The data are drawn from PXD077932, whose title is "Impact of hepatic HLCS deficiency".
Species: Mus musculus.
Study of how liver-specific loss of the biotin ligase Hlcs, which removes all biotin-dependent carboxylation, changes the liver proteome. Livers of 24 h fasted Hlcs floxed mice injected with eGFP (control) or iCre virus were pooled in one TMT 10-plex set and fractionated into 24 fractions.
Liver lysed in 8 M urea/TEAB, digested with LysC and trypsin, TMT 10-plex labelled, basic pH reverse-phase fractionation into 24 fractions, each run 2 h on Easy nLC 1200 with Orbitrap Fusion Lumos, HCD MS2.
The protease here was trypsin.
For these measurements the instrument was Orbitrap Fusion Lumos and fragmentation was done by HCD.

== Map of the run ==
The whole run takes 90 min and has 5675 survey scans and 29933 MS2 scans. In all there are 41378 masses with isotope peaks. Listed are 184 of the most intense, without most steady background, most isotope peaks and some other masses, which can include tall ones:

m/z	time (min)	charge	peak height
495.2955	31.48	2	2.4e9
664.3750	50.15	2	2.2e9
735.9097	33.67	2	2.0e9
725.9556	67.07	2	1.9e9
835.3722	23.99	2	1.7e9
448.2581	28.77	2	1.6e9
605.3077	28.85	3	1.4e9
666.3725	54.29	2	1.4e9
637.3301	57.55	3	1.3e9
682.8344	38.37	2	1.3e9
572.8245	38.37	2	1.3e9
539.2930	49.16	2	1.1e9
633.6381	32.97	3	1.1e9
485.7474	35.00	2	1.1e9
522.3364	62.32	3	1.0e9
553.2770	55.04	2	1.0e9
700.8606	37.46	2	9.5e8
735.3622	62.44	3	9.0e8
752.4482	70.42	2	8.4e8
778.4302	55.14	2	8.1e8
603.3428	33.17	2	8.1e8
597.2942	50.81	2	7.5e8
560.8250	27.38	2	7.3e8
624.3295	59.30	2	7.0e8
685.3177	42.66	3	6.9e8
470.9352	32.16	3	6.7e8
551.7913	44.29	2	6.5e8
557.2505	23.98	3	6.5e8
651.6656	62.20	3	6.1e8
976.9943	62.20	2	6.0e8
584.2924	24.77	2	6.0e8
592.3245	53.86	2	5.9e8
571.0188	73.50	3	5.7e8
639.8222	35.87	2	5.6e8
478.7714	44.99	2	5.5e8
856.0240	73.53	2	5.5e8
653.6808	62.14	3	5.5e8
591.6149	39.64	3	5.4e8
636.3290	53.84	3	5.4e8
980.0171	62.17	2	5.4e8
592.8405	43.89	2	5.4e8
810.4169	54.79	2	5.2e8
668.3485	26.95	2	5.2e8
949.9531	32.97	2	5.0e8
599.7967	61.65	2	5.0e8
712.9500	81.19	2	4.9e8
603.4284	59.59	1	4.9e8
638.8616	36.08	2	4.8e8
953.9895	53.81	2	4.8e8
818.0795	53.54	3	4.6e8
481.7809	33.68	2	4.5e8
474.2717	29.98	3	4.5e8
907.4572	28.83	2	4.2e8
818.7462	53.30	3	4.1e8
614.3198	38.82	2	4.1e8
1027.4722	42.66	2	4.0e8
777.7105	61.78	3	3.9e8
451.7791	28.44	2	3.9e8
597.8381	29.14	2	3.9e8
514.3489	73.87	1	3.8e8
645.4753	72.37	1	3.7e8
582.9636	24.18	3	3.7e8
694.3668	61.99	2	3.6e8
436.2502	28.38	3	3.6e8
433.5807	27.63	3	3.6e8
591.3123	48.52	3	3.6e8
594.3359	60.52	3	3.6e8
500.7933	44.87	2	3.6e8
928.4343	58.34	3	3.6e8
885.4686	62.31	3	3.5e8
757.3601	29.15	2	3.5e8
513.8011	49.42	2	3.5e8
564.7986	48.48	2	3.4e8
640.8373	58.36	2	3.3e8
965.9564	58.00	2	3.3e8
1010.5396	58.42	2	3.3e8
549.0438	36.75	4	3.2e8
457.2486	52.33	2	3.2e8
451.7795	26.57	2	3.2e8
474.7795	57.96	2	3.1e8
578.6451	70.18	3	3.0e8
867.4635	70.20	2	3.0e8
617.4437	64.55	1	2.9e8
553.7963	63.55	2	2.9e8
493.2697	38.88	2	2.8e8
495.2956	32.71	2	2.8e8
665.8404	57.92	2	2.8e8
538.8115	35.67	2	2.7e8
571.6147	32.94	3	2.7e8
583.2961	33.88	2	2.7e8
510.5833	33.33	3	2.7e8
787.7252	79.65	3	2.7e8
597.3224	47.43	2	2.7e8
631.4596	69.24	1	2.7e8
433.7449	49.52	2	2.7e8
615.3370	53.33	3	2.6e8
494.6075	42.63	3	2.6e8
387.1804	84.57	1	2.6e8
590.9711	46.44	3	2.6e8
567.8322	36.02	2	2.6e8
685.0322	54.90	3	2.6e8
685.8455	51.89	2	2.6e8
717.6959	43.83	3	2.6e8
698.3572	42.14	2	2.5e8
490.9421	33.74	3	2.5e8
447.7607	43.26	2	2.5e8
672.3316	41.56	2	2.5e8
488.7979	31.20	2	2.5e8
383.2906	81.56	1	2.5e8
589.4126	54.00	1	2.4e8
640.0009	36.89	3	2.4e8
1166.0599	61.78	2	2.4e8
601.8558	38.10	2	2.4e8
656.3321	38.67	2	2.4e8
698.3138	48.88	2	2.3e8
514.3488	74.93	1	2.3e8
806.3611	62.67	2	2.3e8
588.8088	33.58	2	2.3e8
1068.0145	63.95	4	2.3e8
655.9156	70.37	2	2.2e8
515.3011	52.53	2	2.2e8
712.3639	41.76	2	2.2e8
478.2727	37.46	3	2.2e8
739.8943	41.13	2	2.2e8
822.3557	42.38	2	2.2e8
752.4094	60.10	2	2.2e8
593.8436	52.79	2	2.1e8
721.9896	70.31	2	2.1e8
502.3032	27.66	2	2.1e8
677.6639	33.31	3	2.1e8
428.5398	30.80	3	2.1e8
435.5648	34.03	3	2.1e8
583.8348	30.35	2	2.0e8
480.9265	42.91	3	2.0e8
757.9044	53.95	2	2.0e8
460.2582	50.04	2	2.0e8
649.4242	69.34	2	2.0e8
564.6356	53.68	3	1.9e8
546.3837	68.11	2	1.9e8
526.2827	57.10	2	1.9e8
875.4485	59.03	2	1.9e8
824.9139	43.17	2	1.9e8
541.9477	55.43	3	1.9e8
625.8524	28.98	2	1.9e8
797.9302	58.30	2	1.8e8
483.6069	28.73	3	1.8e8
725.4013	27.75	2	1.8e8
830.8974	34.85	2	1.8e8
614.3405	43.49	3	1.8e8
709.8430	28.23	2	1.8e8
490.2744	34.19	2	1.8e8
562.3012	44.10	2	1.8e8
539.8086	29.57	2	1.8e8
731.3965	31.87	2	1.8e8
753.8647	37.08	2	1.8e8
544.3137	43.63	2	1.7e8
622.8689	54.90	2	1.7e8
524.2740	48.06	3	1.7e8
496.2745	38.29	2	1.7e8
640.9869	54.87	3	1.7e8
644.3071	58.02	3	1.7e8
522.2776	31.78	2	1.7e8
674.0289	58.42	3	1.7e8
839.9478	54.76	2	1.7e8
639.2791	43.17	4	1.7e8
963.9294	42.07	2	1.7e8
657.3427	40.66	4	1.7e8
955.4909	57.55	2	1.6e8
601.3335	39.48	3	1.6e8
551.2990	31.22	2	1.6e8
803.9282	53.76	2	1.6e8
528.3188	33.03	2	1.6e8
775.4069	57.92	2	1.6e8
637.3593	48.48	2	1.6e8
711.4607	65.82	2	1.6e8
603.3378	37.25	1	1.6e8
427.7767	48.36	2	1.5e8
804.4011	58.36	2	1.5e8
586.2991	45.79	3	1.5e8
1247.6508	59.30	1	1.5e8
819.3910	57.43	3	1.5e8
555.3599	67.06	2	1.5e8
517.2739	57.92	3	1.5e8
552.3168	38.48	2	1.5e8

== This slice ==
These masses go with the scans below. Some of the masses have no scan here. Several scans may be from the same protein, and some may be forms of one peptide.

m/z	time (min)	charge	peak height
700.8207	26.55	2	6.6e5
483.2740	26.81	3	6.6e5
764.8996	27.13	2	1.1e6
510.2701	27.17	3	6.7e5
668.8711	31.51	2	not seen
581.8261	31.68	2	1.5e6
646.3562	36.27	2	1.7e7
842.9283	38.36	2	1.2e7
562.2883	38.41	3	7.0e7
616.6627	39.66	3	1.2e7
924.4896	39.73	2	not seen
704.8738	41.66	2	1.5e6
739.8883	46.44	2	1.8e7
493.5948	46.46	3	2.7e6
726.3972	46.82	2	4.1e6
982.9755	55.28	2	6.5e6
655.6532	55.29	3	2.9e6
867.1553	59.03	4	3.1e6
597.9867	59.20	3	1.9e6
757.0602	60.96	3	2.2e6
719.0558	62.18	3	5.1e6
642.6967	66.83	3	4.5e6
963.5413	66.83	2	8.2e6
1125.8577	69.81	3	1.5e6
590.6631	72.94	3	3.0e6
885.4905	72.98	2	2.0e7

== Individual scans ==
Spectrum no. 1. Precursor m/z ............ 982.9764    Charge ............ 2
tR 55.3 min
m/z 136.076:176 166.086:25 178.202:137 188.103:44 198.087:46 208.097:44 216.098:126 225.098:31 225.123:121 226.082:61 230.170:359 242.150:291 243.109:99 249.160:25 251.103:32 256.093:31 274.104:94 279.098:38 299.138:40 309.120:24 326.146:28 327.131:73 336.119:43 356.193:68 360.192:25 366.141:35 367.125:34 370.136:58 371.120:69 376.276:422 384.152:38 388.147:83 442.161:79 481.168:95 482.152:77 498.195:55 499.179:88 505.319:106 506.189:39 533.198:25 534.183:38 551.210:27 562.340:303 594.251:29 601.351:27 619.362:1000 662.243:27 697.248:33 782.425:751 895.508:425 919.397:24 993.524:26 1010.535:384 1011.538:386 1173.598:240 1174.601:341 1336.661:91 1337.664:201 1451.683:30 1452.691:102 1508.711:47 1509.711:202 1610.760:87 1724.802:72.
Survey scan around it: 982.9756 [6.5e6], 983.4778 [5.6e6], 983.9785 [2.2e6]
Fragment assignments: imm. Y = 136.076, internal NT-CO = 188.103, internal NT-H2O = 198.087, internal NT = 216.098, b(2)-NH3 = 225.123, cleaved tag = 230.170, b(2) = 242.150, internal QN = 243.109, internal DY-CO = 251.103, internal TGD-H2O = 256.093, internal TGD = 274.104, internal DY = 279.098, internal YY-CO = 299.138, internal YY = 327.131, internal GDY = 336.119, b(3) = 356.193, y(1) = 376.276, internal NTGD = 388.147, internal DYY = 442.161, internal GDYY = 499.179, y(2) = 505.319, y(3) = 562.340, y(4)-H2O = 601.351, y(4) = 619.362, y(5) = 782.425, y(6) = 895.508, y(7) = 1010.535, y(7) isotope = 1011.538, y(8) = 1173.598, y(8) isotope = 1174.601, y(9) = 1336.661, y(10) = 1451.683, y(11) = 1508.711
Possible peptides: {"IQNTGDYYDLYGGEK(tmt)": "confident, 99%"}

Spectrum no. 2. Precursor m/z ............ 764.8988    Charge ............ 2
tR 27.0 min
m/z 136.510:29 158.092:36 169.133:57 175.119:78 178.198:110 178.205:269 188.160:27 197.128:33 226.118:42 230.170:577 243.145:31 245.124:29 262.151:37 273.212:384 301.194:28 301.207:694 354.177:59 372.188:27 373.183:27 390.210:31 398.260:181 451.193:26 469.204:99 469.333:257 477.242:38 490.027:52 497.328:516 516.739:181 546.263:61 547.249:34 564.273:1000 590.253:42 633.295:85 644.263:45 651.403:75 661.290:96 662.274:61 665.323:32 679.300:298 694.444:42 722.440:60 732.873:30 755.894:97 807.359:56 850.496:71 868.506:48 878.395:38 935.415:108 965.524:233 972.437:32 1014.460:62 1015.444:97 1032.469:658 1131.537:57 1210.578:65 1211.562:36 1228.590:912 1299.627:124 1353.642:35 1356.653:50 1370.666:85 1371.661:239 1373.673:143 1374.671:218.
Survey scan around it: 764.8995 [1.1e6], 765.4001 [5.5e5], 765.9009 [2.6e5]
Fragment assignments: y(1)-NH3 = 158.092, internal PV-CO = 169.133, y(1) = 175.119, internal PV = 197.128, internal PGA = 226.118, cleaved tag = 230.170, y(2)-NH3 = 245.124, y(2) = 262.151, a(1) = 273.212, b(1) = 301.207, internal PGAQ = 354.177, y(3)-NH3 = 373.183, y(3) = 390.210, b(2) = 398.260, internal PGAQN(deam) = 469.204, a(3) = 469.333, y(4) = 477.242, b(3) = 497.328, y(10)(2+) = 516.739, y(5)-H2O = 546.263, y(5)-NH3 = 547.249, y(5) = 564.273, b(5) = 651.403, y(6)-H2O = 661.290, y(6)-NH3 = 662.274, y(6) = 679.300, a(6) = 694.444, b(6) = 722.440, precursor-H2O(2+) = 755.894, y(7) = 807.359, b(7) = 850.496, y(8) = 878.395, y(9) = 935.415, b(8) = 965.524, y(10)-H2O = 1014.460, y(10)-NH3 = 1015.444, y(10) = 1032.469, y(11) = 1131.537, y(12)-H2O = 1210.578, y(12)-NH3 = 1211.562, y(12) = 1228.590
Possible peptides: {"(tmt)-APVPGAQN(deam)SSQSR": "confident, 99%"}

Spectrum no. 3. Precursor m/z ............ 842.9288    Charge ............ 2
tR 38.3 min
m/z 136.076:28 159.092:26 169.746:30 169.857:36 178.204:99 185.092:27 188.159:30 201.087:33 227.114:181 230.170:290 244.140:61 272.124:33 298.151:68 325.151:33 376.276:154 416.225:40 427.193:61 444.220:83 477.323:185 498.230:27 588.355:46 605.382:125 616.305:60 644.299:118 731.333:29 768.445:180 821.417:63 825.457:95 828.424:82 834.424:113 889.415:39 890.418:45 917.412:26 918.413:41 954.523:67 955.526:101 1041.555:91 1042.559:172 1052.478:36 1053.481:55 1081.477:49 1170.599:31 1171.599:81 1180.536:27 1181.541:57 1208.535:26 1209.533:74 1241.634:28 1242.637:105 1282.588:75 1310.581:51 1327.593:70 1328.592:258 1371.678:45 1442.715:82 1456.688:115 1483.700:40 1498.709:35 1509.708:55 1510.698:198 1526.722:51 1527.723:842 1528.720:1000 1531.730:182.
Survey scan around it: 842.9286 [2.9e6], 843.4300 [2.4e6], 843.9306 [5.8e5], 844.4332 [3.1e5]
Fragment assignments: imm. Y = 136.076, imm. W = 159.092, b(2)-NH3 = 227.114, cleaved tag = 230.170, b(2) = 244.140, internal AEA = 272.124, b(3)-NH3 = 298.151, y(1) = 376.276, a(4) = 416.225, b(4)-NH3 = 427.193, b(4) = 444.220, y(2) = 477.323, b(5)-NH3 = 498.230, y(3)-NH3 = 588.355, y(3) = 605.382, a(6) = 616.305, b(6) = 644.299, b(7) = 731.333, y(4) = 768.445, a(8) = 889.415, b(8) = 917.412, y(5) = 954.523, y(6) = 1041.555, y(7) = 1170.599, a(10) = 1180.536, b(10) = 1208.535, y(8) = 1241.634
Possible peptides: {"SRAEAESWYQTK(tmt)": "confident, 99%"}

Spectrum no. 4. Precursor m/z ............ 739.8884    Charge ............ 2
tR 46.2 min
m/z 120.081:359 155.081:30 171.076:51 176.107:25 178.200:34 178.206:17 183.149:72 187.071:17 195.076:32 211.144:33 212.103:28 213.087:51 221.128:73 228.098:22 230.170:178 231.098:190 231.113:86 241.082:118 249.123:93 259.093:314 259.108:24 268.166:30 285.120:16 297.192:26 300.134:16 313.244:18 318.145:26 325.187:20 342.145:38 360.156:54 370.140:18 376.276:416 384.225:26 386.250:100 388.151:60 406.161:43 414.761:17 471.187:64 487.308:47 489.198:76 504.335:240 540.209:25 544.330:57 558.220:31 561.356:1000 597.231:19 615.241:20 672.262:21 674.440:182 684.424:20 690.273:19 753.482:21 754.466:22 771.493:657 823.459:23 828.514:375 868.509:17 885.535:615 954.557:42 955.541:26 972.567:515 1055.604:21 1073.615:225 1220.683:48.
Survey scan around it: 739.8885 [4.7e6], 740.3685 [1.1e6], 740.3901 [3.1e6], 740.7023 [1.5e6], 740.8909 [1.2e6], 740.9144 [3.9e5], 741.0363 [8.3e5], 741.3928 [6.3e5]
Fragment assignments: imm. F = 120.081, internal GP = 155.081, internal PL-CO = 183.149, internal PL = 211.144, internal GGP = 212.103, internal FT-CO = 221.128, cleaved tag = 230.170, a(2) = 231.098, internal FT-H2O = 231.113, b(2)-H2O = 241.082, internal FT = 249.123, b(2) = 259.093, internal GPL = 268.166, internal GGPL = 325.187, y(1) = 376.276, b(3)-H2O = 388.151, b(3) = 406.161, y(6)(2+) = 414.761, y(2)-NH3 = 487.308, b(4)-H2O = 489.198, y(2) = 504.335, y(3)-NH3 = 544.330, y(3) = 561.356, y(4) = 674.440, b(7)-H2O = 690.273, y(5)-NH3 = 754.466, y(5) = 771.493, y(6) = 828.514, y(7)-NH3 = 868.509, y(7) = 885.535, y(8)-H2O = 954.557, y(8)-NH3 = 955.541, y(8) = 972.567, y(9)-H2O = 1055.604, y(9) = 1073.615, y(10) = 1220.683
Possible peptides: {"EEFTSGGPLGQK(tmt)": "confident, 99%"}

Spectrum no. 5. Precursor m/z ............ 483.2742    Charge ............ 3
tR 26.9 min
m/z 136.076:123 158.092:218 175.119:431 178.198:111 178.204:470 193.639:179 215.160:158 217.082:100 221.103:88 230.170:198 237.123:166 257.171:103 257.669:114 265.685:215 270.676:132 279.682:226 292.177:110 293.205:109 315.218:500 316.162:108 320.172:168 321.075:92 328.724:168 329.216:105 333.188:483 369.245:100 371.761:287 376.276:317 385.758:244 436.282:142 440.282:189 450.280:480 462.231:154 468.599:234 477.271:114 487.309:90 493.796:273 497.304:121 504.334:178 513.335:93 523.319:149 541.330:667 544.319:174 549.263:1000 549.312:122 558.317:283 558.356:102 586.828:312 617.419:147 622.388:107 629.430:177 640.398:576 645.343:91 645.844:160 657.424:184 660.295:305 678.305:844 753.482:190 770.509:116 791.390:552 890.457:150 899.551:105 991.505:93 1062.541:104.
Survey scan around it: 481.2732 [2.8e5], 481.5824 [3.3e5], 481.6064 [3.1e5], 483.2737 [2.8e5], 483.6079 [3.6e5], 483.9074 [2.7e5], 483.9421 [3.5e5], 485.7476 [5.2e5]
Fragment assignments: y(1)-NH3 = 158.092, y(1) = 175.119, b(1)(2+) = 193.639, internal ES = 217.082, cleaved tag = 230.170, b(3)-H2O(2+) = 270.676, b(3)(2+) = 279.682, y(3)-NH3 = 316.162, b(4)(2+) = 329.216, y(3) = 333.188, b(5)(2+) = 385.758, b(2)-NH3 = 440.282, b(6)(2+) = 450.280, y(4) = 462.231, precursor-H2O(3+) = 477.271, b(7)(2+) = 493.796, b(3)-NH3 = 541.330, y(5) = 549.263, b(8)-H2O(2+) = 549.312, b(8)(2+) = 558.317, b(3) = 558.356, b(9)(2+) = 586.828, a(4) = 629.430, b(4)-NH3 = 640.398, b(4) = 657.424, y(6)-H2O = 660.295, y(6) = 678.305, b(5)-NH3 = 753.482, b(5) = 770.509, y(7) = 791.390, y(8) = 890.457, b(6) = 899.551, y(9) = 991.505, y(10) = 1062.541
Possible peptides: {"(tmt)-RATVLESEGTR": "confident, 99%"}

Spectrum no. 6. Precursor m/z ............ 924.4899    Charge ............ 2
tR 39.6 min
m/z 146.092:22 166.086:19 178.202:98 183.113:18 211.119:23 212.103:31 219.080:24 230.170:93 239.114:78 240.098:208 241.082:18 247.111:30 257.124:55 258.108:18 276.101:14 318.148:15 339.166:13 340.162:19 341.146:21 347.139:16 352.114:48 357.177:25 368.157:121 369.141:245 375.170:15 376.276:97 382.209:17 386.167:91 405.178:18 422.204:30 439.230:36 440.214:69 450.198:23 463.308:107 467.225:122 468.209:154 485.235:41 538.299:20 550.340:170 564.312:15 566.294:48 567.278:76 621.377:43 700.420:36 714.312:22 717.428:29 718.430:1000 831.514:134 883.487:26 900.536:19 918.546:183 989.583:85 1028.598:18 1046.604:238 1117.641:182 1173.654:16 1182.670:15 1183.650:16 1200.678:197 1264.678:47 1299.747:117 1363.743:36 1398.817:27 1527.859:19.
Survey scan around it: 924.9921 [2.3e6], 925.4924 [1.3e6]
Fragment assignments: internal M(ox)A = 219.080, cleaved tag = 230.170, b(2)-H2O = 239.114, b(2)-NH3 = 240.098, internal VM(ox) = 247.111, b(2) = 257.124, internal QE = 258.108, internal M(ox)AG = 276.101, internal VM(ox)A = 318.148, internal QEV-H2O = 339.166, internal M(ox)AGA = 347.139, internal QEV = 357.177, b(3)-H2O = 368.157, b(3)-NH3 = 369.141, internal VM(ox)AG = 375.170, y(1) = 376.276, b(3) = 386.167, y(2) = 463.308, b(4)-H2O = 467.225, b(4)-NH3 = 468.209, b(4) = 485.235, y(3) = 550.340, b(5)-H2O = 566.294, b(5)-NH3 = 567.278, y(4) = 621.377, y(5)-H2O = 700.420, b(6)-NH3 = 714.312, y(5) = 718.430, y(6) = 831.514, y(7)-H2O = 900.536, y(7) = 918.546, y(8) = 989.583, y(9)-H2O = 1028.598, y(9) = 1046.604, y(10) = 1117.641, y(11)-CH4SO = 1200.678, y(11) = 1264.678, y(12)-CH4SO = 1299.747, y(12) = 1363.743, y(13)-CH4SO = 1398.817, y(14)-CH4SO = 1527.859
Possible peptides: {"QQEVVM(ox)AGASLPASSK(tmt)": "confident, 99%"}

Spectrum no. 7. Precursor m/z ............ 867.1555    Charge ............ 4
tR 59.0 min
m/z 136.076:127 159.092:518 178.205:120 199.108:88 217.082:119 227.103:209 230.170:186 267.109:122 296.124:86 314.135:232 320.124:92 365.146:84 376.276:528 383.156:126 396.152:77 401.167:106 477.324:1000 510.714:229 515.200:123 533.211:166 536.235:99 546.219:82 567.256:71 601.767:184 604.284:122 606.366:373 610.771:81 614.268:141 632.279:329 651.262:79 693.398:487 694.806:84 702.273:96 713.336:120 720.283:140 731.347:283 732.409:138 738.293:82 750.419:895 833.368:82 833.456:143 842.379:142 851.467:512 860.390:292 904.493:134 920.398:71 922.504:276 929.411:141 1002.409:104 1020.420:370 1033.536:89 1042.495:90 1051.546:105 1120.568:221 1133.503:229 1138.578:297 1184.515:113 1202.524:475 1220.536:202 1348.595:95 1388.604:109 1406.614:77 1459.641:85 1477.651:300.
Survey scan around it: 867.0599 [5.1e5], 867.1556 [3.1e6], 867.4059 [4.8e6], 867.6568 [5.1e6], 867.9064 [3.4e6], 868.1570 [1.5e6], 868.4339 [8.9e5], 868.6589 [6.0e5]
Fragment assignments: imm. Y = 136.076, imm. W = 159.092, internal PE-CO = 199.108, internal ES = 217.082, internal PE = 227.103, cleaved tag = 230.170, b(2) = 267.109, internal PES-H2O = 296.124, internal PES = 314.135, y(1) = 376.276, b(3) = 396.152, internal PESS = 401.167, y(2) = 477.324, b(8)(2+) = 510.714, b(4)-H2O = 515.200, b(4) = 533.211, b(9)(2+) = 567.256, b(10)-H2O(2+) = 601.767, a(5) = 604.284, y(3) = 606.366, b(10)(2+) = 610.771, b(5)-H2O = 614.268, b(5) = 632.279, internal PESSYS = 651.262, y(4) = 693.398, b(11)-H2O(2+) = 694.806, b(6)-H2O = 713.336, b(6) = 731.347, y(5)-H2O = 732.409, y(5) = 750.419, y(6)-H2O = 833.456, b(7)-H2O = 842.379, y(6) = 851.467, b(7) = 860.390, y(7)-H2O = 904.493, y(7) = 922.504, b(8)-H2O = 1002.409, b(8) = 1020.420, y(8)-H2O = 1033.536, y(8) = 1051.546, y(9)-H2O = 1120.568, b(9) = 1133.503, y(9) = 1138.578, b(10)-H2O = 1202.524, b(10) = 1220.536, b(11)-H2O = 1388.604, b(11) = 1406.614, b(12)-H2O = 1459.641, b(12) = 1477.651
Possible peptides: {"EHEHVVEC(cam)ISWAPESSYSSISEATGSETK(tmt)": "confident, 99%"}

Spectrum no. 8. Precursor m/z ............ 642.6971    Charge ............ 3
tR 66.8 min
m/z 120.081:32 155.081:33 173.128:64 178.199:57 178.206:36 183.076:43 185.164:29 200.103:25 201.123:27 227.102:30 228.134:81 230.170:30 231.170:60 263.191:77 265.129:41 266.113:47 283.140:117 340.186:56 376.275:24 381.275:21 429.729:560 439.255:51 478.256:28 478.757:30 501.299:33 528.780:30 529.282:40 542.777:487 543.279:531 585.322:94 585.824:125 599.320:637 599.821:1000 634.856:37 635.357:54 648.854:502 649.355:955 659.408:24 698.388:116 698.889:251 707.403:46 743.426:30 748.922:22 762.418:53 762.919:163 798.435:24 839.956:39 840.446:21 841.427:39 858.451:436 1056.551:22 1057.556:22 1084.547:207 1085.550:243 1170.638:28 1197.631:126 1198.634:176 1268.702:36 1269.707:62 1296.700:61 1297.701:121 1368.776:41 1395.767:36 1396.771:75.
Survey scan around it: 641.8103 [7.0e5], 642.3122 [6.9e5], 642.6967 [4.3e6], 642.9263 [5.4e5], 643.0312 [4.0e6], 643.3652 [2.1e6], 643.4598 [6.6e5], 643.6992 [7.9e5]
Fragment assignments: internal TV-CO = 173.128, internal QA = 200.103, internal TV = 201.123, internal PE = 227.102, internal VQ = 228.134, cleaved tag = 230.170, y(2) = 231.170, internal PEI = 340.186, b(5)(2+) = 429.729, internal PEIV = 439.255, b(6)(2+) = 478.256, b(6)(2+) isotope = 478.757, b(2) = 501.299, b(7)(2+) = 542.777, b(7)(2+) isotope = 543.279, b(8)(2+) = 599.320, b(9)(2+) = 648.854, b(10)(2+) = 698.388, b(4) = 743.426, b(11)(2+) = 762.418, b(5)-H2O = 840.446, b(5)-NH3 = 841.427, b(5) = 858.451, a(7) = 1056.551, a(7) isotope = 1057.556, b(7) = 1084.547, b(7) isotope = 1085.550, b(8) = 1197.631, b(8) isotope = 1198.634, a(9) = 1268.702, b(9) = 1296.700, b(10) = 1395.767
Possible peptides: {"(tmt)-RDIEDPEIVVQATVL": "confident, 99%"}

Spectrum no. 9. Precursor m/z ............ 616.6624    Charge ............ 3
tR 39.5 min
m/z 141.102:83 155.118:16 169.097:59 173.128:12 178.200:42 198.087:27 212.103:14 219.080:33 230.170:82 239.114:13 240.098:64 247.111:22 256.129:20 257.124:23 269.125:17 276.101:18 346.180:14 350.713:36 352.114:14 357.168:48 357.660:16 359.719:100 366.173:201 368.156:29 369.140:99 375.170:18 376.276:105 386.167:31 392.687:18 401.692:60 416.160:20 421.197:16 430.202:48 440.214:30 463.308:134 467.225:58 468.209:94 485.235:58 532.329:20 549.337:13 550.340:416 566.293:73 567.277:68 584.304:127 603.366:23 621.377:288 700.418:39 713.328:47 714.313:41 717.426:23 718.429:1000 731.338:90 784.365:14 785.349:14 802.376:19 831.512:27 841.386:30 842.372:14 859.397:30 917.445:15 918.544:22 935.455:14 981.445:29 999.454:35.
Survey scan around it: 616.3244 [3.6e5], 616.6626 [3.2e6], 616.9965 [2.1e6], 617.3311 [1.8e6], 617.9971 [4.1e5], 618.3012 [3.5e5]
Same neutral mass as scan 6, in a different charge state and at about the same time. Shared peaks include scan 6's b(4), y(1), y(2), y(3), y(4), y(5), y(6) and y(7).
Fragment assignments: internal PA-CO = 141.102, internal PA = 169.097, internal M(ox)A = 219.080, cleaved tag = 230.170, b(2)-H2O = 239.114, b(2)-NH3 = 240.098, internal VM(ox) = 247.111, internal PAS = 256.129, b(2) = 257.124, internal M(ox)AG = 276.101, internal VVM(ox) = 346.180, y(5)-H2O(2+) = 350.713, y(5)(2+) = 359.719, b(3)-H2O = 368.156, b(3)-NH3 = 369.140, internal VM(ox)AG = 375.170, y(1) = 376.276, b(3) = 386.167, y(2) = 463.308, b(4)-H2O = 467.225, b(4)-NH3 = 468.209, b(4) = 485.235, y(3)-H2O = 532.329, y(3) = 550.340, b(5)-H2O = 566.293, b(5)-NH3 = 567.277, b(5) = 584.304, y(4)-H2O = 603.366, y(4) = 621.377, y(5)-H2O = 700.418, b(6)-H2O = 713.328, b(6)-NH3 = 714.313, y(5) = 718.429, b(6) = 731.338, b(7)-H2O = 784.365, b(7)-NH3 = 785.349, b(7) = 802.376, y(6) = 831.512, b(8)-H2O = 841.386, b(8)-NH3 = 842.372, b(8) = 859.397, y(7) = 918.544, b(10)-H2O = 999.454
Possible peptides: {"QQEVVM(ox)AGASLPASSK(tmt)": "confident, 99%"}

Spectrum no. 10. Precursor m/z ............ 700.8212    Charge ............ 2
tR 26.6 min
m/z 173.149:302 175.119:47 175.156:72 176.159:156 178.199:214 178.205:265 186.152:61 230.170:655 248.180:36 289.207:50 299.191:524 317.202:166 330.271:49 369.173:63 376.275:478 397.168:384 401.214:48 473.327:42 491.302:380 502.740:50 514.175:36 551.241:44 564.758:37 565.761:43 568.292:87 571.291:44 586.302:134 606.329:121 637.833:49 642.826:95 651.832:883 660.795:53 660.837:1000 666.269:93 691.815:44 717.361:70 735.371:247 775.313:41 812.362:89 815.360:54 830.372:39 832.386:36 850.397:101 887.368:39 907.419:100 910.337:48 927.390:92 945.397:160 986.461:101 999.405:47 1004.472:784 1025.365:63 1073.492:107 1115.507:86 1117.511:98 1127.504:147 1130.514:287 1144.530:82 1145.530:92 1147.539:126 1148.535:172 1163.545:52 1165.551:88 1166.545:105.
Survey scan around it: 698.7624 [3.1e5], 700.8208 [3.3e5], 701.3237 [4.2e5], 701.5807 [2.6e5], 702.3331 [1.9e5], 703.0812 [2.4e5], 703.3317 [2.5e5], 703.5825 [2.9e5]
Fragment assignments: cleaved tag = 230.170, a(1) = 369.173, y(1) = 376.275, b(1) = 397.168, y(2) = 491.302, y(7)(2+) = 502.740, internal PGDED = 514.175, b(3) = 551.241, b(4)-H3PO4 = 568.292, y(3) = 606.329, precursor-H3PO4(2+) = 651.832, b(4) = 666.269, precursor-H2O(2+) = 691.815, y(4)-H2O = 717.361, y(4) = 735.371, b(6)-H3PO4 = 812.362, y(5)-H2O = 832.386, y(5) = 850.397, y(6) = 907.419, b(6) = 910.337, b(7)-H3PO4 = 927.390, y(7)-H2O = 986.461, y(7) = 1004.472, b(7) = 1025.365
Possible peptides: {"(tmt)-S(ph)PGDEDDK(tmt)": "confident, 99%"}

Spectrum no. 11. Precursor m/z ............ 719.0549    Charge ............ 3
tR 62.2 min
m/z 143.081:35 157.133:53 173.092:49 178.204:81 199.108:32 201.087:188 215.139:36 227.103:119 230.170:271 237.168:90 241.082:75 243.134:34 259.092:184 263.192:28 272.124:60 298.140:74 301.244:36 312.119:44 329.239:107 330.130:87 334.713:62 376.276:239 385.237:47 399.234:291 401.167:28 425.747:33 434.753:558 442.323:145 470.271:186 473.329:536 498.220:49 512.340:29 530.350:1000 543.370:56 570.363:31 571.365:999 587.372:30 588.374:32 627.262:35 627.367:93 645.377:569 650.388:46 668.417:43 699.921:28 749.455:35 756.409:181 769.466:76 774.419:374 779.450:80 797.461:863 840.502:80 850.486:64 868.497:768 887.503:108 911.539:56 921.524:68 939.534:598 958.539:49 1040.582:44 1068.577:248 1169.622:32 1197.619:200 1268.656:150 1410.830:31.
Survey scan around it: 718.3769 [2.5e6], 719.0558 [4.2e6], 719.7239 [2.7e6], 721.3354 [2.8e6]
Fragment assignments: internal AA = 143.081, internal EA-CO = 173.092, internal EP-CO = 199.108, internal EA = 201.087, internal LE-CO = 215.139, internal EP = 227.103, cleaved tag = 230.170, y(2)(2+) = 237.168, internal EE-H2O = 241.082, internal LE = 243.134, internal EE = 259.092, internal EAA = 272.124, internal PEA = 298.140, a(1) = 301.244, internal AEE-H2O = 312.119, b(1) = 329.239, internal AEE = 330.130, y(1) = 376.276, internal EAAE = 401.167, b(2) = 442.323, y(2) = 473.329, internal PEAAE = 498.220, y(3)-H2O = 512.340, y(3) = 530.350, a(3) = 543.370, b(3) = 571.365, internal PEAAEE = 627.262, y(4)-H2O = 627.367, y(4) = 645.377, b(4) = 668.417, y(5)-H2O = 756.409, a(5) = 769.466, y(5) = 774.419, b(5)-H2O = 779.450, b(5) = 797.461, a(6) = 840.502, b(6)-H2O = 850.486, b(6) = 868.497, y(6) = 887.503, a(7) = 911.539, b(7)-H2O = 921.524, b(7) = 939.534, y(7) = 958.539, a(8) = 1040.582, b(8) = 1068.577, a(9) = 1169.622, b(9) = 1197.619, b(10) = 1268.656
Possible peptides: {"(tmt)-VLEPEAAEEALEN(deam)GPK(tmt)": "confident, 99%"}

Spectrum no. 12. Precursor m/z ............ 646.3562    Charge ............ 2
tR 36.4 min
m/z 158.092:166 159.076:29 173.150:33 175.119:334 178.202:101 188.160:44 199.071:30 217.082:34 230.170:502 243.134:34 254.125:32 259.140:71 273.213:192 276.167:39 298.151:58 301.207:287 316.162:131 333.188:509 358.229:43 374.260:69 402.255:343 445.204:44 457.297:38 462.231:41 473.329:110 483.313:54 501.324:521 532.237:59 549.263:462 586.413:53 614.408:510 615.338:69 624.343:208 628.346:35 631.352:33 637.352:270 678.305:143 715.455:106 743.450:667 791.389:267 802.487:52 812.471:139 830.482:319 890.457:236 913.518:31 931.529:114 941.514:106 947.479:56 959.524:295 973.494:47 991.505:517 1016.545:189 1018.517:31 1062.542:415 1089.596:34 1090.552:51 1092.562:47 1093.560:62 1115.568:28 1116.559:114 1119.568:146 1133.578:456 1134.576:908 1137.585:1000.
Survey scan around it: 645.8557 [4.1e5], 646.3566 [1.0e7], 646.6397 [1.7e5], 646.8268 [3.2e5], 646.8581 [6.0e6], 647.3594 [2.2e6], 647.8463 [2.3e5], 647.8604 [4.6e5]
Against scan 5, the neutral mass is about 156.10 Da lighter. Recurring here: that scan's y(1), y(3), y(4), y(5), y(6), y(7), y(8) and y(9). Shifted by that mass: scan 5's b(3) to 402.255 (b(2) here), b(4) to 501.324 (b(3) here), b(5) to 614.408 (b(4) here), b(6) to 743.450 (b(5) here).
Fragment assignments: y(1)-NH3 = 158.092, internal GT = 159.076, y(1) = 175.119, internal ES-H2O = 199.071, internal ES = 217.082, cleaved tag = 230.170, internal LE = 243.134, y(2)-NH3 = 259.140, a(1) = 273.213, y(2) = 276.167, b(1) = 301.207, y(3)-NH3 = 316.162, y(3) = 333.188, a(2) = 374.260, b(2) = 402.255, y(4)-NH3 = 445.204, y(4) = 462.231, a(3) = 473.329, b(3)-H2O = 483.313, b(3) = 501.324, y(5)-NH3 = 532.237, y(5) = 549.263, a(4) = 586.413, b(4) = 614.408, precursor-H2O(2+) = 637.352, y(6) = 678.305, a(5) = 715.455, b(5) = 743.450, y(7) = 791.389, a(6) = 802.487, b(6)-H2O = 812.471, b(6) = 830.482, y(8) = 890.457, a(7) = 931.529, b(7)-H2O = 941.514, b(7) = 959.524, y(9)-H2O = 973.494, y(9) = 991.505, b(8) = 1016.545
Possible peptides: {"(tmt)-ATVLESEGTR": "confident, 99%"}

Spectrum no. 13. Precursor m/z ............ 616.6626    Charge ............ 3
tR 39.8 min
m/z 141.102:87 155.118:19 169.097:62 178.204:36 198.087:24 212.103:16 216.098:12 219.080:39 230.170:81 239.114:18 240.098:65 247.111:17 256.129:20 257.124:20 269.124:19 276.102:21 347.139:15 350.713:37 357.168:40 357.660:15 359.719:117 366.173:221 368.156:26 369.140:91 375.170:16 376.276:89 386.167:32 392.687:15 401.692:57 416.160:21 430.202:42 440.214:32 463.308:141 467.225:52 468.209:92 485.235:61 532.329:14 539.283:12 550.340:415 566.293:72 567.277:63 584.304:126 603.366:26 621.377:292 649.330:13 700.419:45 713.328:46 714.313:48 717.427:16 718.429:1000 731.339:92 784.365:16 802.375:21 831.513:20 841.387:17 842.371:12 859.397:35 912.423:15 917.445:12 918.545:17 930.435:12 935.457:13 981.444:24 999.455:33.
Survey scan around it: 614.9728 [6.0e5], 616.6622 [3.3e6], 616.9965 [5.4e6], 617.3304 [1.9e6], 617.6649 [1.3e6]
The same precursor as scan 9 and at about the same time. Shared peaks include scan 9's y(1), y(2), y(3), y(4), y(5), y(5)(2+), y(6) and y(7).
Fragment assignments: internal PA-CO = 141.102, internal PA = 169.097, internal GAS-H2O = 198.087, internal GAS = 216.098, internal M(ox)A = 219.080, cleaved tag = 230.170, b(2)-H2O = 239.114, b(2)-NH3 = 240.098, internal VM(ox) = 247.111, internal PAS = 256.129, b(2) = 257.124, internal M(ox)AG = 276.102, internal M(ox)AGA = 347.139, y(5)-H2O(2+) = 350.713, y(5)(2+) = 359.719, b(3)-H2O = 368.156, b(3)-NH3 = 369.140, internal VM(ox)AG = 375.170, y(1) = 376.276, b(3) = 386.167, y(2) = 463.308, b(4)-H2O = 467.225, b(4)-NH3 = 468.209, b(4) = 485.235, y(3)-H2O = 532.329, y(3) = 550.340, b(5)-H2O = 566.293, b(5)-NH3 = 567.277, b(5) = 584.304, y(4)-H2O = 603.366, y(4) = 621.377, y(5)-H2O = 700.419, b(6)-H2O = 713.328, b(6)-NH3 = 714.313, y(5) = 718.429, b(6) = 731.339, b(7)-H2O = 784.365, b(7) = 802.375, y(6) = 831.513, b(8)-H2O = 841.387, b(8)-NH3 = 842.371, b(8) = 859.397, b(9)-H2O = 912.423, y(7) = 918.545, b(9) = 930.435, b(10)-H2O = 999.455
Possible peptides: {"QQEVVM(ox)AGASLPASSK(tmt)": "confident, 99%"}

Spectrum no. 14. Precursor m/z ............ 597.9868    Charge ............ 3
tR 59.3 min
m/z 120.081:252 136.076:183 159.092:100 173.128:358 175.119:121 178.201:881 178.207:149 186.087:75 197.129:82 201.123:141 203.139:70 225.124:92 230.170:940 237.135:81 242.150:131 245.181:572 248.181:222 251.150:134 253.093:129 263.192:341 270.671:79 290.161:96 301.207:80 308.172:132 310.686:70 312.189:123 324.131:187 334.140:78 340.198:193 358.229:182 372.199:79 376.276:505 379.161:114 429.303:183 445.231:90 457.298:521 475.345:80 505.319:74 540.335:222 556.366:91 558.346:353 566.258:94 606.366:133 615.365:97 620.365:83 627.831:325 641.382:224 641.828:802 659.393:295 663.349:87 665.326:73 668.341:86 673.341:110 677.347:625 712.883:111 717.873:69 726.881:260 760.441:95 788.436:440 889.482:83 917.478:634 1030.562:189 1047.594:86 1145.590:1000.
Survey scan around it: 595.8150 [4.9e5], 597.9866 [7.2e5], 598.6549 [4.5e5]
Fragment assignments: internal VT-CO = 173.128, internal VT = 201.123, y(2) = 203.139, cleaved tag = 230.170, internal VH = 237.135, internal HL = 251.150, internal DH = 253.093, b(1) = 301.207, internal HAV = 308.172, internal DHA = 324.131, y(3) = 340.198, b(2) = 358.229, a(3) = 429.303, internal HAVH = 445.231, b(3) = 457.298, b(4)-H2O = 540.335, b(4) = 558.346, b(5)-H2O = 641.382, b(10)(2+) = 641.828, b(5) = 659.393, b(11)(2+) = 677.347, b(12)(2+) = 726.881, a(6) = 760.441, b(6) = 788.436, a(7) = 889.482, b(7) = 917.478, b(8) = 1030.562, b(9) = 1145.590
Possible peptides: {"(tmt)-AGVTTEEIDHAVHLA": "confident, 99%"}

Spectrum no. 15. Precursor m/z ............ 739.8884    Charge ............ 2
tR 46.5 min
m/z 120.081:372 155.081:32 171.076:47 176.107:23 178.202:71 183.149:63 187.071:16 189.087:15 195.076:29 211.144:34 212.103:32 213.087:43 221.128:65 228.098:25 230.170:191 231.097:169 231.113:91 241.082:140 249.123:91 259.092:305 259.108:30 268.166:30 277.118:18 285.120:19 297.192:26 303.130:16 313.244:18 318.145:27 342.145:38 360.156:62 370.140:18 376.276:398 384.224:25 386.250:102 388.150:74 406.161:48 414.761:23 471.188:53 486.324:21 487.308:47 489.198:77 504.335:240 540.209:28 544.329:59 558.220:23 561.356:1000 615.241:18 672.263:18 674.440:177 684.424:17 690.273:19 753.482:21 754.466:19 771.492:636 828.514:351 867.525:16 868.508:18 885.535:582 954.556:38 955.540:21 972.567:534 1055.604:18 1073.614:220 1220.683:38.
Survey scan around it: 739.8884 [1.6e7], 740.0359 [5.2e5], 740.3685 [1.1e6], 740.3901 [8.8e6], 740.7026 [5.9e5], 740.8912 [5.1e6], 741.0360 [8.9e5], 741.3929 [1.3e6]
The same precursor as scan 4 and at about the same time. The peaks in common include scan 4's y(4), y(5), y(6), y(6)(2+), y(7), y(8), y(9) and y(10).
Fragment assignments: imm. F = 120.081, internal GP = 155.081, internal TS-H2O = 171.076, internal PL-CO = 183.149, internal TS = 189.087, internal PL = 211.144, internal GGP = 212.103, internal FT-CO = 221.128, cleaved tag = 230.170, a(2) = 231.097, internal FT-H2O = 231.113, b(2)-H2O = 241.082, internal FT = 249.123, b(2) = 259.092, internal EF-H2O = 259.108, internal GPL = 268.166, internal EF = 277.118, internal TSGG = 303.130, y(1) = 376.276, b(3)-H2O = 388.150, b(3) = 406.161, y(6)(2+) = 414.761, y(2)-H2O = 486.324, y(2)-NH3 = 487.308, b(4)-H2O = 489.198, y(2) = 504.335, y(3)-NH3 = 544.329, y(3) = 561.356, y(4) = 674.440, b(7)-H2O = 690.273, y(5)-NH3 = 754.466, y(5) = 771.492, y(6) = 828.514, y(7)-NH3 = 868.508, y(7) = 885.535, y(8)-H2O = 954.556, y(8)-NH3 = 955.540, y(8) = 972.567, y(9)-H2O = 1055.604, y(9) = 1073.614, y(10) = 1220.683
Possible peptides: {"EEFTSGGPLGQK(tmt)": "confident, 99%"}

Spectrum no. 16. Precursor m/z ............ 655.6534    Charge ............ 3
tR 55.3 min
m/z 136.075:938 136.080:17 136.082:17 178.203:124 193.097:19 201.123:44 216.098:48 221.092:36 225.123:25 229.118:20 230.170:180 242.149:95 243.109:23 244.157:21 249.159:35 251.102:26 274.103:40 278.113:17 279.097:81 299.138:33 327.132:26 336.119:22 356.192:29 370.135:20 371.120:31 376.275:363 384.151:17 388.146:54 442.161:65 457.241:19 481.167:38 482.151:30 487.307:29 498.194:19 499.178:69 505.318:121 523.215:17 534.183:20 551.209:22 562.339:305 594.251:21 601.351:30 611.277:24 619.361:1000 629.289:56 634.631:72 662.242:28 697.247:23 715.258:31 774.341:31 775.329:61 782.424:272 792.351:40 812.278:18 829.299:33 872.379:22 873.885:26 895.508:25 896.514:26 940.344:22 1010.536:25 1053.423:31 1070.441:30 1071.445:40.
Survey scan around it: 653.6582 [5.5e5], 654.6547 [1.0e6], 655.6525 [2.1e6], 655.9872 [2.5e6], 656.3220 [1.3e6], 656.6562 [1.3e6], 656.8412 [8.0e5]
The same neutral mass as scan 1, in a different charge state and at about the same time. The peaks in common include that scan's b(3), y(1), y(2), y(3), y(4), y(5), y(6) and y(7).
Fragment assignments: imm. Y = 136.075, internal YG-CO = 193.097, internal DL-CO = 201.123, internal NT = 216.098, internal YG = 221.092, b(2)-NH3 = 225.123, internal DL = 229.118, cleaved tag = 230.170, b(2) = 242.149, internal QN = 243.109, y(2)-H2O(2+) = 244.157, internal DY-CO = 251.102, internal TGD = 274.103, internal YGG = 278.113, internal DY = 279.097, internal YY-CO = 299.138, internal YY = 327.132, internal GDY = 336.119, b(3) = 356.192, y(1) = 376.275, internal NTGD = 388.146, internal DYY = 442.161, b(4) = 457.241, y(2)-H2O = 487.307, internal GDYY = 499.178, y(2) = 505.318, y(3) = 562.339, y(4)-H2O = 601.351, b(6)-H2O = 611.277, y(4) = 619.361, b(6) = 629.289, b(7)-H2O = 774.341, b(7)-NH3 = 775.329, y(5) = 782.424, b(7) = 792.351, y(6) = 895.508, y(6) isotope = 896.514, y(7) = 1010.536, b(9)-NH3 = 1053.423, b(9) = 1070.441
Possible peptides: {"IQNTGDYYDLYGGEK(tmt)": "confident, 99%"}

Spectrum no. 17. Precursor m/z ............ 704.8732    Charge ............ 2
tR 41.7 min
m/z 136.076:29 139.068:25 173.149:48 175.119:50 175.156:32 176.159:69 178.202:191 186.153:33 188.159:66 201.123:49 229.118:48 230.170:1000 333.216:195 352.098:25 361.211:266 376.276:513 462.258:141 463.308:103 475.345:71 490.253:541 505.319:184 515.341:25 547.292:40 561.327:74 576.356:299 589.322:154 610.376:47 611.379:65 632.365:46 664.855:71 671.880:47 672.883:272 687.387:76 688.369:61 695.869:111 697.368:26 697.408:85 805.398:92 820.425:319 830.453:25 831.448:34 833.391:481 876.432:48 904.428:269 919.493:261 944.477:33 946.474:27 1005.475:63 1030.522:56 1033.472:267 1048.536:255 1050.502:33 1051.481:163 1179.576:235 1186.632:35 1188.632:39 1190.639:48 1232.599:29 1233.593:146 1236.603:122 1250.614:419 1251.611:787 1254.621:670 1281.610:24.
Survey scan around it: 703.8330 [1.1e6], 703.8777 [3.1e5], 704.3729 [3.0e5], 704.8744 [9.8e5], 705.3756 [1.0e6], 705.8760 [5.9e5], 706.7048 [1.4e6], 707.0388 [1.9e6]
Fragment assignments: internal EV-CO = 201.123, internal EV = 229.118, cleaved tag = 230.170, a(1) = 333.216, b(1) = 361.211, y(1) = 376.276, a(2) = 462.258, b(2) = 490.253, y(2) = 505.319, a(3) = 561.327, y(3) = 576.356, b(3) = 589.322, y(4)-H2O = 687.387, y(4)-NH3 = 688.369, precursor-H2O(2+) = 695.869, a(5) = 805.398, y(5) = 820.425, b(5) = 833.391, a(6) = 876.432, b(6) = 904.428, y(6) = 919.493, a(7) = 1005.475, y(7)-H2O = 1030.522, b(7) = 1033.472, y(7) = 1048.536
Possible peptides: {"(tmt)-MEVDEAEK(tmt)": "confident, 99%"}

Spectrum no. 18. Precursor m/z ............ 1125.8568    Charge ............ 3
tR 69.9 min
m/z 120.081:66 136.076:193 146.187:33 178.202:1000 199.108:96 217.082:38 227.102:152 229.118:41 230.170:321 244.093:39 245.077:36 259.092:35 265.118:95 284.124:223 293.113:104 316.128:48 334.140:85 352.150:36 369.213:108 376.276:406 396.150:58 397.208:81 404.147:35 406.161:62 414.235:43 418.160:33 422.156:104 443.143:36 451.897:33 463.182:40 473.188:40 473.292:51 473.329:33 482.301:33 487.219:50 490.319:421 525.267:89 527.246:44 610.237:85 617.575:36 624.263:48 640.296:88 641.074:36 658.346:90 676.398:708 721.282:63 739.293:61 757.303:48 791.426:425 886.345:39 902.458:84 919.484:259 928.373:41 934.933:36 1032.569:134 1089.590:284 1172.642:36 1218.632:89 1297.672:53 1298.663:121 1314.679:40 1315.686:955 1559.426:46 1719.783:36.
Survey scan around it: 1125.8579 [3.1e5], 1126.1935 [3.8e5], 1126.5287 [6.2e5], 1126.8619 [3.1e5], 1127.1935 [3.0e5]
Fragment assignments: imm. F = 120.081, imm. Y = 136.076, internal PE-CO = 199.108, internal DT = 217.082, internal PE = 227.102, internal VE = 229.118, cleaved tag = 230.170, internal QD = 244.093, internal DE = 245.077, internal EE = 259.092, internal TY = 265.118, internal PEG = 284.124, internal YE = 293.113, b(3)-H2O = 334.140, b(3) = 352.150, y(1) = 376.276, internal LPEG = 397.208, internal YEE-H2O = 404.147, internal EEF = 406.161, internal YEE = 422.156, b(4)-H2O = 463.182, internal LDED = 473.188, y(2)-NH3 = 473.292, y(2) = 490.319, internal PEGLQ = 525.267, b(5) = 610.237, internal PEGLQD = 640.296, y(9)(2+) = 658.346, y(3) = 676.398, b(6)-H2O = 739.293, b(6) = 757.303, y(4) = 791.426, y(5)-NH3 = 902.458, y(5) = 919.484, y(6) = 1032.569, y(7) = 1089.590, y(8) = 1218.632, y(9)-H2O = 1297.672, y(9)-NH3 = 1298.663, y(9) = 1315.686
Possible peptides: {"STYEEFVEGTGSLDEDTSLPEGLQDWNK(tmt)": "fairly confident, 90%"}

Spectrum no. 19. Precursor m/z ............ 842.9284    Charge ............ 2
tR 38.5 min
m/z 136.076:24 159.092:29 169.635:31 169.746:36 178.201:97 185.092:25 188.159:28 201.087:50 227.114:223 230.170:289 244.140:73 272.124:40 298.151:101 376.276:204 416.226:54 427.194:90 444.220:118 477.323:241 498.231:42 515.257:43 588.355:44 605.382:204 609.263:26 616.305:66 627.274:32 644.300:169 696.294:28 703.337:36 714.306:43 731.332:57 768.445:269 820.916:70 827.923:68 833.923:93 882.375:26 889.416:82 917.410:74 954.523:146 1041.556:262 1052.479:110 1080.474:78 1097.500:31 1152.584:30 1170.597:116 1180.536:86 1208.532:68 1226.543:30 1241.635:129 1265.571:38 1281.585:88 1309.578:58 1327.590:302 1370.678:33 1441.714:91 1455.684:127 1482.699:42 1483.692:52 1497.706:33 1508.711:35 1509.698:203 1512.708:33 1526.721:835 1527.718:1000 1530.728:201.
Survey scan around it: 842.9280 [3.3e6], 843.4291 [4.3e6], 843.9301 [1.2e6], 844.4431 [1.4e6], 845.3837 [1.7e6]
Same precursor as scan 3 and at about the same time. Recurring here: that scan's y(1), y(2), y(3), y(4), y(5), y(6), y(7) and y(8).
Fragment assignments: imm. Y = 136.076, imm. W = 159.092, internal AE = 201.087, b(2)-NH3 = 227.114, cleaved tag = 230.170, b(2) = 244.140, internal AEA = 272.124, b(3)-NH3 = 298.151, y(1) = 376.276, a(4) = 416.226, b(4)-NH3 = 427.194, b(4) = 444.220, y(2) = 477.323, b(5)-NH3 = 498.231, b(5) = 515.257, y(3)-NH3 = 588.355, y(3) = 605.382, a(6) = 616.305, b(6)-NH3 = 627.274, b(6) = 644.300, a(7) = 703.337, b(7)-NH3 = 714.306, b(7) = 731.332, y(4) = 768.445, precursor-H2O(2+) = 833.923, a(8) = 889.416, b(8) = 917.410, y(5) = 954.523, y(6) = 1041.556, a(9) = 1052.479, b(9) = 1080.474, y(7)-H2O = 1152.584, y(7) = 1170.597, a(10) = 1180.536, b(10) = 1208.532, y(8) = 1241.635, a(11) = 1281.585, b(11) = 1309.578, y(9) = 1370.678, y(10) = 1441.714
Possible peptides: {"SRAEAESWYQTK(tmt)": "confident, 99%"}

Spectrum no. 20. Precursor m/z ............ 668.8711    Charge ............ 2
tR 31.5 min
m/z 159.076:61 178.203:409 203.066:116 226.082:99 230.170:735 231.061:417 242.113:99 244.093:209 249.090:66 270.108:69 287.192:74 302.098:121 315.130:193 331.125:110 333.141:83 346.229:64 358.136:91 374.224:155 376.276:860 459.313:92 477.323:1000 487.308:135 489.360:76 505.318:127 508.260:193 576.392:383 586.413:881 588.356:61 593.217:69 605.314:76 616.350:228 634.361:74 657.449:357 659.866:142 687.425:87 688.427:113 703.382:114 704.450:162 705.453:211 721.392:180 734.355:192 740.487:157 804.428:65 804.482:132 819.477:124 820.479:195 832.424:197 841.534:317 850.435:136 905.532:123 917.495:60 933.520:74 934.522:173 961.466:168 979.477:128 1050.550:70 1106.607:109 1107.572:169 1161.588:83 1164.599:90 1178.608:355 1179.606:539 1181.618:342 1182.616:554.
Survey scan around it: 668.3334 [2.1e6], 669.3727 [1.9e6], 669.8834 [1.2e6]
Fragment assignments: cleaved tag = 230.170, b(1) = 287.192, a(2) = 346.229, b(2) = 374.224, y(1) = 376.276, a(3) = 459.313, b(3) = 487.308, y(2) = 505.318, a(4) = 588.356, b(4) = 616.350, y(3) = 634.361, precursor-H2O(2+) = 659.866, b(5) = 703.382, y(4) = 721.392, a(6) = 804.428, b(6) = 832.424, y(5) = 850.435, b(7) = 961.466, y(7) = 1050.550
Possible peptides: {"(tmt)-GSIESEEK(tmt)": "confident, 99%"}

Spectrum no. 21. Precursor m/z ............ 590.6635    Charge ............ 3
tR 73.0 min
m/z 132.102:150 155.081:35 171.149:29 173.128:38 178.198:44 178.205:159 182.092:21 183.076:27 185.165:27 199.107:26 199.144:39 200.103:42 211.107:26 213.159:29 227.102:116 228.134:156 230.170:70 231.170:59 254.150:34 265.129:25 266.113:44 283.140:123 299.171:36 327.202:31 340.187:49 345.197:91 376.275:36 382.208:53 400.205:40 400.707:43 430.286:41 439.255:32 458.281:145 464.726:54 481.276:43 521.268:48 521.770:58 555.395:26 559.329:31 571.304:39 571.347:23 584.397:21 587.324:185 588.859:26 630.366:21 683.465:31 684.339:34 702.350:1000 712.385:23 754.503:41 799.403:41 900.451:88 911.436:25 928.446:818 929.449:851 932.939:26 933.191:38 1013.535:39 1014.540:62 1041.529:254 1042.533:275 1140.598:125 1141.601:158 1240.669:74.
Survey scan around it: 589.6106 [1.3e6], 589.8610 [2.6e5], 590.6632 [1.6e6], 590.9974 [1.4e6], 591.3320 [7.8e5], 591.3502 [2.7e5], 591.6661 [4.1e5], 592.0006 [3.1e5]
Against scan 8, this peptide measures about 156.10 Da lighter. The peaks in common include that scan's y(2). Moved by the same mass: scan 8's b(2) to 345.197 (b(1) here), b(4) to 587.324 (b(3) here), b(5) to 702.350 (b(4) here), b(7) to 928.446 (b(6) here), b(8) to 1041.529 (b(7) here).
Fragment assignments: y(1) = 132.102, internal VV-CO = 171.149, internal PE-CO = 199.107, internal VV = 199.144, internal QA = 200.103, y(2)-H2O = 213.159, internal PE = 227.102, internal VQ = 228.134, cleaved tag = 230.170, y(2) = 231.170, internal VQA = 299.171, internal VVQ = 327.202, internal PEI = 340.187, b(1) = 345.197, a(2) = 430.286, internal PEIV = 439.255, b(2) = 458.281, a(3) = 559.329, b(3) = 587.324, b(4)-H2O = 684.339, b(4) = 702.350, b(5) = 799.403, a(6) = 900.451, b(6) = 928.446, b(6) isotope = 929.449, a(7) = 1013.535, b(7) = 1041.529, b(7) isotope = 1042.533, b(8) = 1140.598, b(8) isotope = 1141.601
Possible peptides: {"(tmt)-DIEDPEIVVQATVL": "confident, 99%"}

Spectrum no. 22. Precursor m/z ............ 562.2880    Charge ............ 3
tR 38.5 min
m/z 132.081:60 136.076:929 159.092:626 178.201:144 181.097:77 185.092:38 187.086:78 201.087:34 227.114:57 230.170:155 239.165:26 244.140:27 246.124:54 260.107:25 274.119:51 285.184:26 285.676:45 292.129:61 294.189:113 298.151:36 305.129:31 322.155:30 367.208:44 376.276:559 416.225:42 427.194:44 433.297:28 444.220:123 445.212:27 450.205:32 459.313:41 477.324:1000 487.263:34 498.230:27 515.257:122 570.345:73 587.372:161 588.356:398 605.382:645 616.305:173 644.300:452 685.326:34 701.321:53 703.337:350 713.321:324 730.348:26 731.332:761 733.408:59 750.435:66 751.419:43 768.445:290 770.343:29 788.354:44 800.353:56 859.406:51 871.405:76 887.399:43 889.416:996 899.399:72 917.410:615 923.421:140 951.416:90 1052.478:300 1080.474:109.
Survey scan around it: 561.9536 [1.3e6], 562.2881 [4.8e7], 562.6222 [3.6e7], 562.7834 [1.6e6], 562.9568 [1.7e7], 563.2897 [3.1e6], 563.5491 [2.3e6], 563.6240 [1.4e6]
The same neutral mass as scan 19, in a different charge state and at about the same time. Shared peaks include that scan's b(6), b(7), b(8), b(9), y(1), y(2), y(3) and y(4).
Fragment assignments: imm. Y = 136.076, imm. W = 159.092, internal AE = 201.087, b(2)-NH3 = 227.114, cleaved tag = 230.170, y(2)(2+) = 239.165, b(2) = 244.140, internal SW-CO = 246.124, internal SW = 274.119, internal YQ = 292.129, y(3)-H2O(2+) = 294.189, b(3)-NH3 = 298.151, y(1) = 376.276, a(4) = 416.225, b(4)-NH3 = 427.194, b(4) = 444.220, b(8)-H2O(2+) = 450.205, y(2)-H2O = 459.313, y(2) = 477.324, a(5) = 487.263, b(5)-NH3 = 498.230, b(5) = 515.257, y(3)-H2O = 587.372, y(3)-NH3 = 588.356, y(3) = 605.382, a(6) = 616.305, b(6) = 644.300, a(7) = 703.337, b(7)-H2O = 713.321, b(7) = 731.332, y(4)-H2O = 750.435, y(4)-NH3 = 751.419, y(4) = 768.445, a(8) = 889.416, b(8)-H2O = 899.399, b(8) = 917.410, a(9) = 1052.478, b(9) = 1080.474
Possible peptides: {"SRAEAESWYQTK(tmt)": "confident, 99%"}

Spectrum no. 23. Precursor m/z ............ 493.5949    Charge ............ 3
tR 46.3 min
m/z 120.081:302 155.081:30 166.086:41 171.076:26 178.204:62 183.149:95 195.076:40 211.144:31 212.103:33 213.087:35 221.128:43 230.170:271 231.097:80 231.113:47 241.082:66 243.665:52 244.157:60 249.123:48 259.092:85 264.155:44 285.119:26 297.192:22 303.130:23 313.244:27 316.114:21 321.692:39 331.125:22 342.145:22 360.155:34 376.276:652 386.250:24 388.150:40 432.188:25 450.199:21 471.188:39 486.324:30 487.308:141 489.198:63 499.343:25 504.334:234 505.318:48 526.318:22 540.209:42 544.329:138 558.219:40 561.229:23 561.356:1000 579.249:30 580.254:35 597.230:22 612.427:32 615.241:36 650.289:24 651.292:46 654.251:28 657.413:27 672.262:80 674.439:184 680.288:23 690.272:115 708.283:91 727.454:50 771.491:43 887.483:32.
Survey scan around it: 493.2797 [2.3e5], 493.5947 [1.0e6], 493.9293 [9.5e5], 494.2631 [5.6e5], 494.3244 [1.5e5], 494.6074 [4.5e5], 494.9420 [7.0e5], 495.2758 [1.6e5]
The same neutral mass as scan 4, at another charge and at about the same time. Recurring here: that scan's b(2), y(1), y(2), y(3), y(4) and y(5).
Fragment assignments: imm. F = 120.081, internal GP = 155.081, internal PL-CO = 183.149, internal PL = 211.144, internal GGP = 212.103, internal FT-CO = 221.128, cleaved tag = 230.170, a(2) = 231.097, internal FT-H2O = 231.113, b(2)-H2O = 241.082, y(2)-NH3(2+) = 244.157, internal FT = 249.123, b(2) = 259.092, internal TSGG = 303.130, y(1) = 376.276, y(5)(2+) = 386.250, b(3)-H2O = 388.150, y(2)-H2O = 486.324, y(2)-NH3 = 487.308, b(4)-H2O = 489.198, y(2) = 504.334, y(3)-NH3 = 544.329, y(3) = 561.356, y(4)-NH3 = 657.413, y(4) = 674.439, a(7) = 680.288, b(7)-H2O = 690.272, b(7) = 708.283, y(5) = 771.491
Possible peptides: {"EEFTSGGPLGQK(tmt)": "confident, 99%"}

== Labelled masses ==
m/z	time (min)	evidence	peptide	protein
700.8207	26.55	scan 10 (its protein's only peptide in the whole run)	(tmt)-S(ph)PGDEDDK(tmt)	Hdgfl3 (rests on one peptide)
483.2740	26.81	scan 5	(tmt)-RATVLESEGTR	Stoml2
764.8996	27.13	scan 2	(tmt)-APVPGAQN(deam)SSQSR	Stoml2
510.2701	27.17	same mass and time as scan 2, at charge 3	(tmt)-APVPGAQN(deam)SSQSR	Stoml2
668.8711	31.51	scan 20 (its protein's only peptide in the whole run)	(tmt)-GSIESEEK(tmt)	Ate1 (rests on one peptide)
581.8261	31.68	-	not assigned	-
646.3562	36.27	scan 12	(tmt)-ATVLESEGTR	Stoml2
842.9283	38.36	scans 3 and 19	SRAEAESWYQTK(tmt)	Krt6a (or a close relative), a contaminant
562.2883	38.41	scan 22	SRAEAESWYQTK(tmt)	Krt6a (or a close relative), a contaminant
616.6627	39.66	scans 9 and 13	QQEVVM(ox)AGASLPASSK(tmt)	Acbd3
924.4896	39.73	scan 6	QQEVVM(ox)AGASLPASSK(tmt)	Acbd3
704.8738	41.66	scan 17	(tmt)-MEVDEAEK(tmt)	Psmd1
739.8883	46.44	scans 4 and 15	EEFTSGGPLGQK(tmt)	Pafah1b1
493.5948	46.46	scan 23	EEFTSGGPLGQK(tmt)	Pafah1b1
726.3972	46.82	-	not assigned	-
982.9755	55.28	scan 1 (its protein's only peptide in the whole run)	IQNTGDYYDLYGGEK(tmt)	Ptpn11 (rests on one peptide)
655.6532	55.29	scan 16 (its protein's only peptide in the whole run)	IQNTGDYYDLYGGEK(tmt)	Ptpn11 (rests on one peptide)
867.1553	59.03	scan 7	EHEHVVEC(cam)ISWAPESSYSSISEATGSETK(tmt)	Pafah1b1
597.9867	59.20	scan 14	(tmt)-AGVTTEEIDHAVHLA	Metap1
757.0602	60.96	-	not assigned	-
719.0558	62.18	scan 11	(tmt)-VLEPEAAEEALEN(deam)GPK(tmt)	Acbd3
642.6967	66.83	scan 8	(tmt)-RDIEDPEIVVQATVL	Pdxk
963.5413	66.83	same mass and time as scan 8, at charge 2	(tmt)-RDIEDPEIVVQATVL	Pdxk
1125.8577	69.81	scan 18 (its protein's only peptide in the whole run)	STYEEFVEGTGSLDEDTSLPEGLQDWNK(tmt)	Afg3l2 (rests on one peptide)
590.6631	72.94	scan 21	(tmt)-DIEDPEIVVQATVL	Pdxk
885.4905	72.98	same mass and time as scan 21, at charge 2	(tmt)-DIEDPEIVVQATVL	Pdxk

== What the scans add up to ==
- Scans 2, 5 and 12: 3 peptides of Stomatin-like protein 2, mitochondrial (Stoml2, Q99JB2). These scans cover residues 201-211 and 322-334 of its 353 residues.
- Scans 4, 7, 15 and 23: 2 peptides of Platelet-activating factor acetylhydrolase IB subunit beta (Pafah1b1, P63005). These scans cover residues 77-88 and 274-302 of its 410 residues.
- Scans 6, 9, 11 and 13: 2 peptides of Golgi resident protein GCP60 (Acbd3, Q8BMP6). These scans cover residues 304-319 and 345-360 of its 525 residues.
- Scans 8 and 21: 2 peptides of Pyridoxal kinase (Pdxk, Q8K183). These scans cover residues 298-312 of its 312 residues.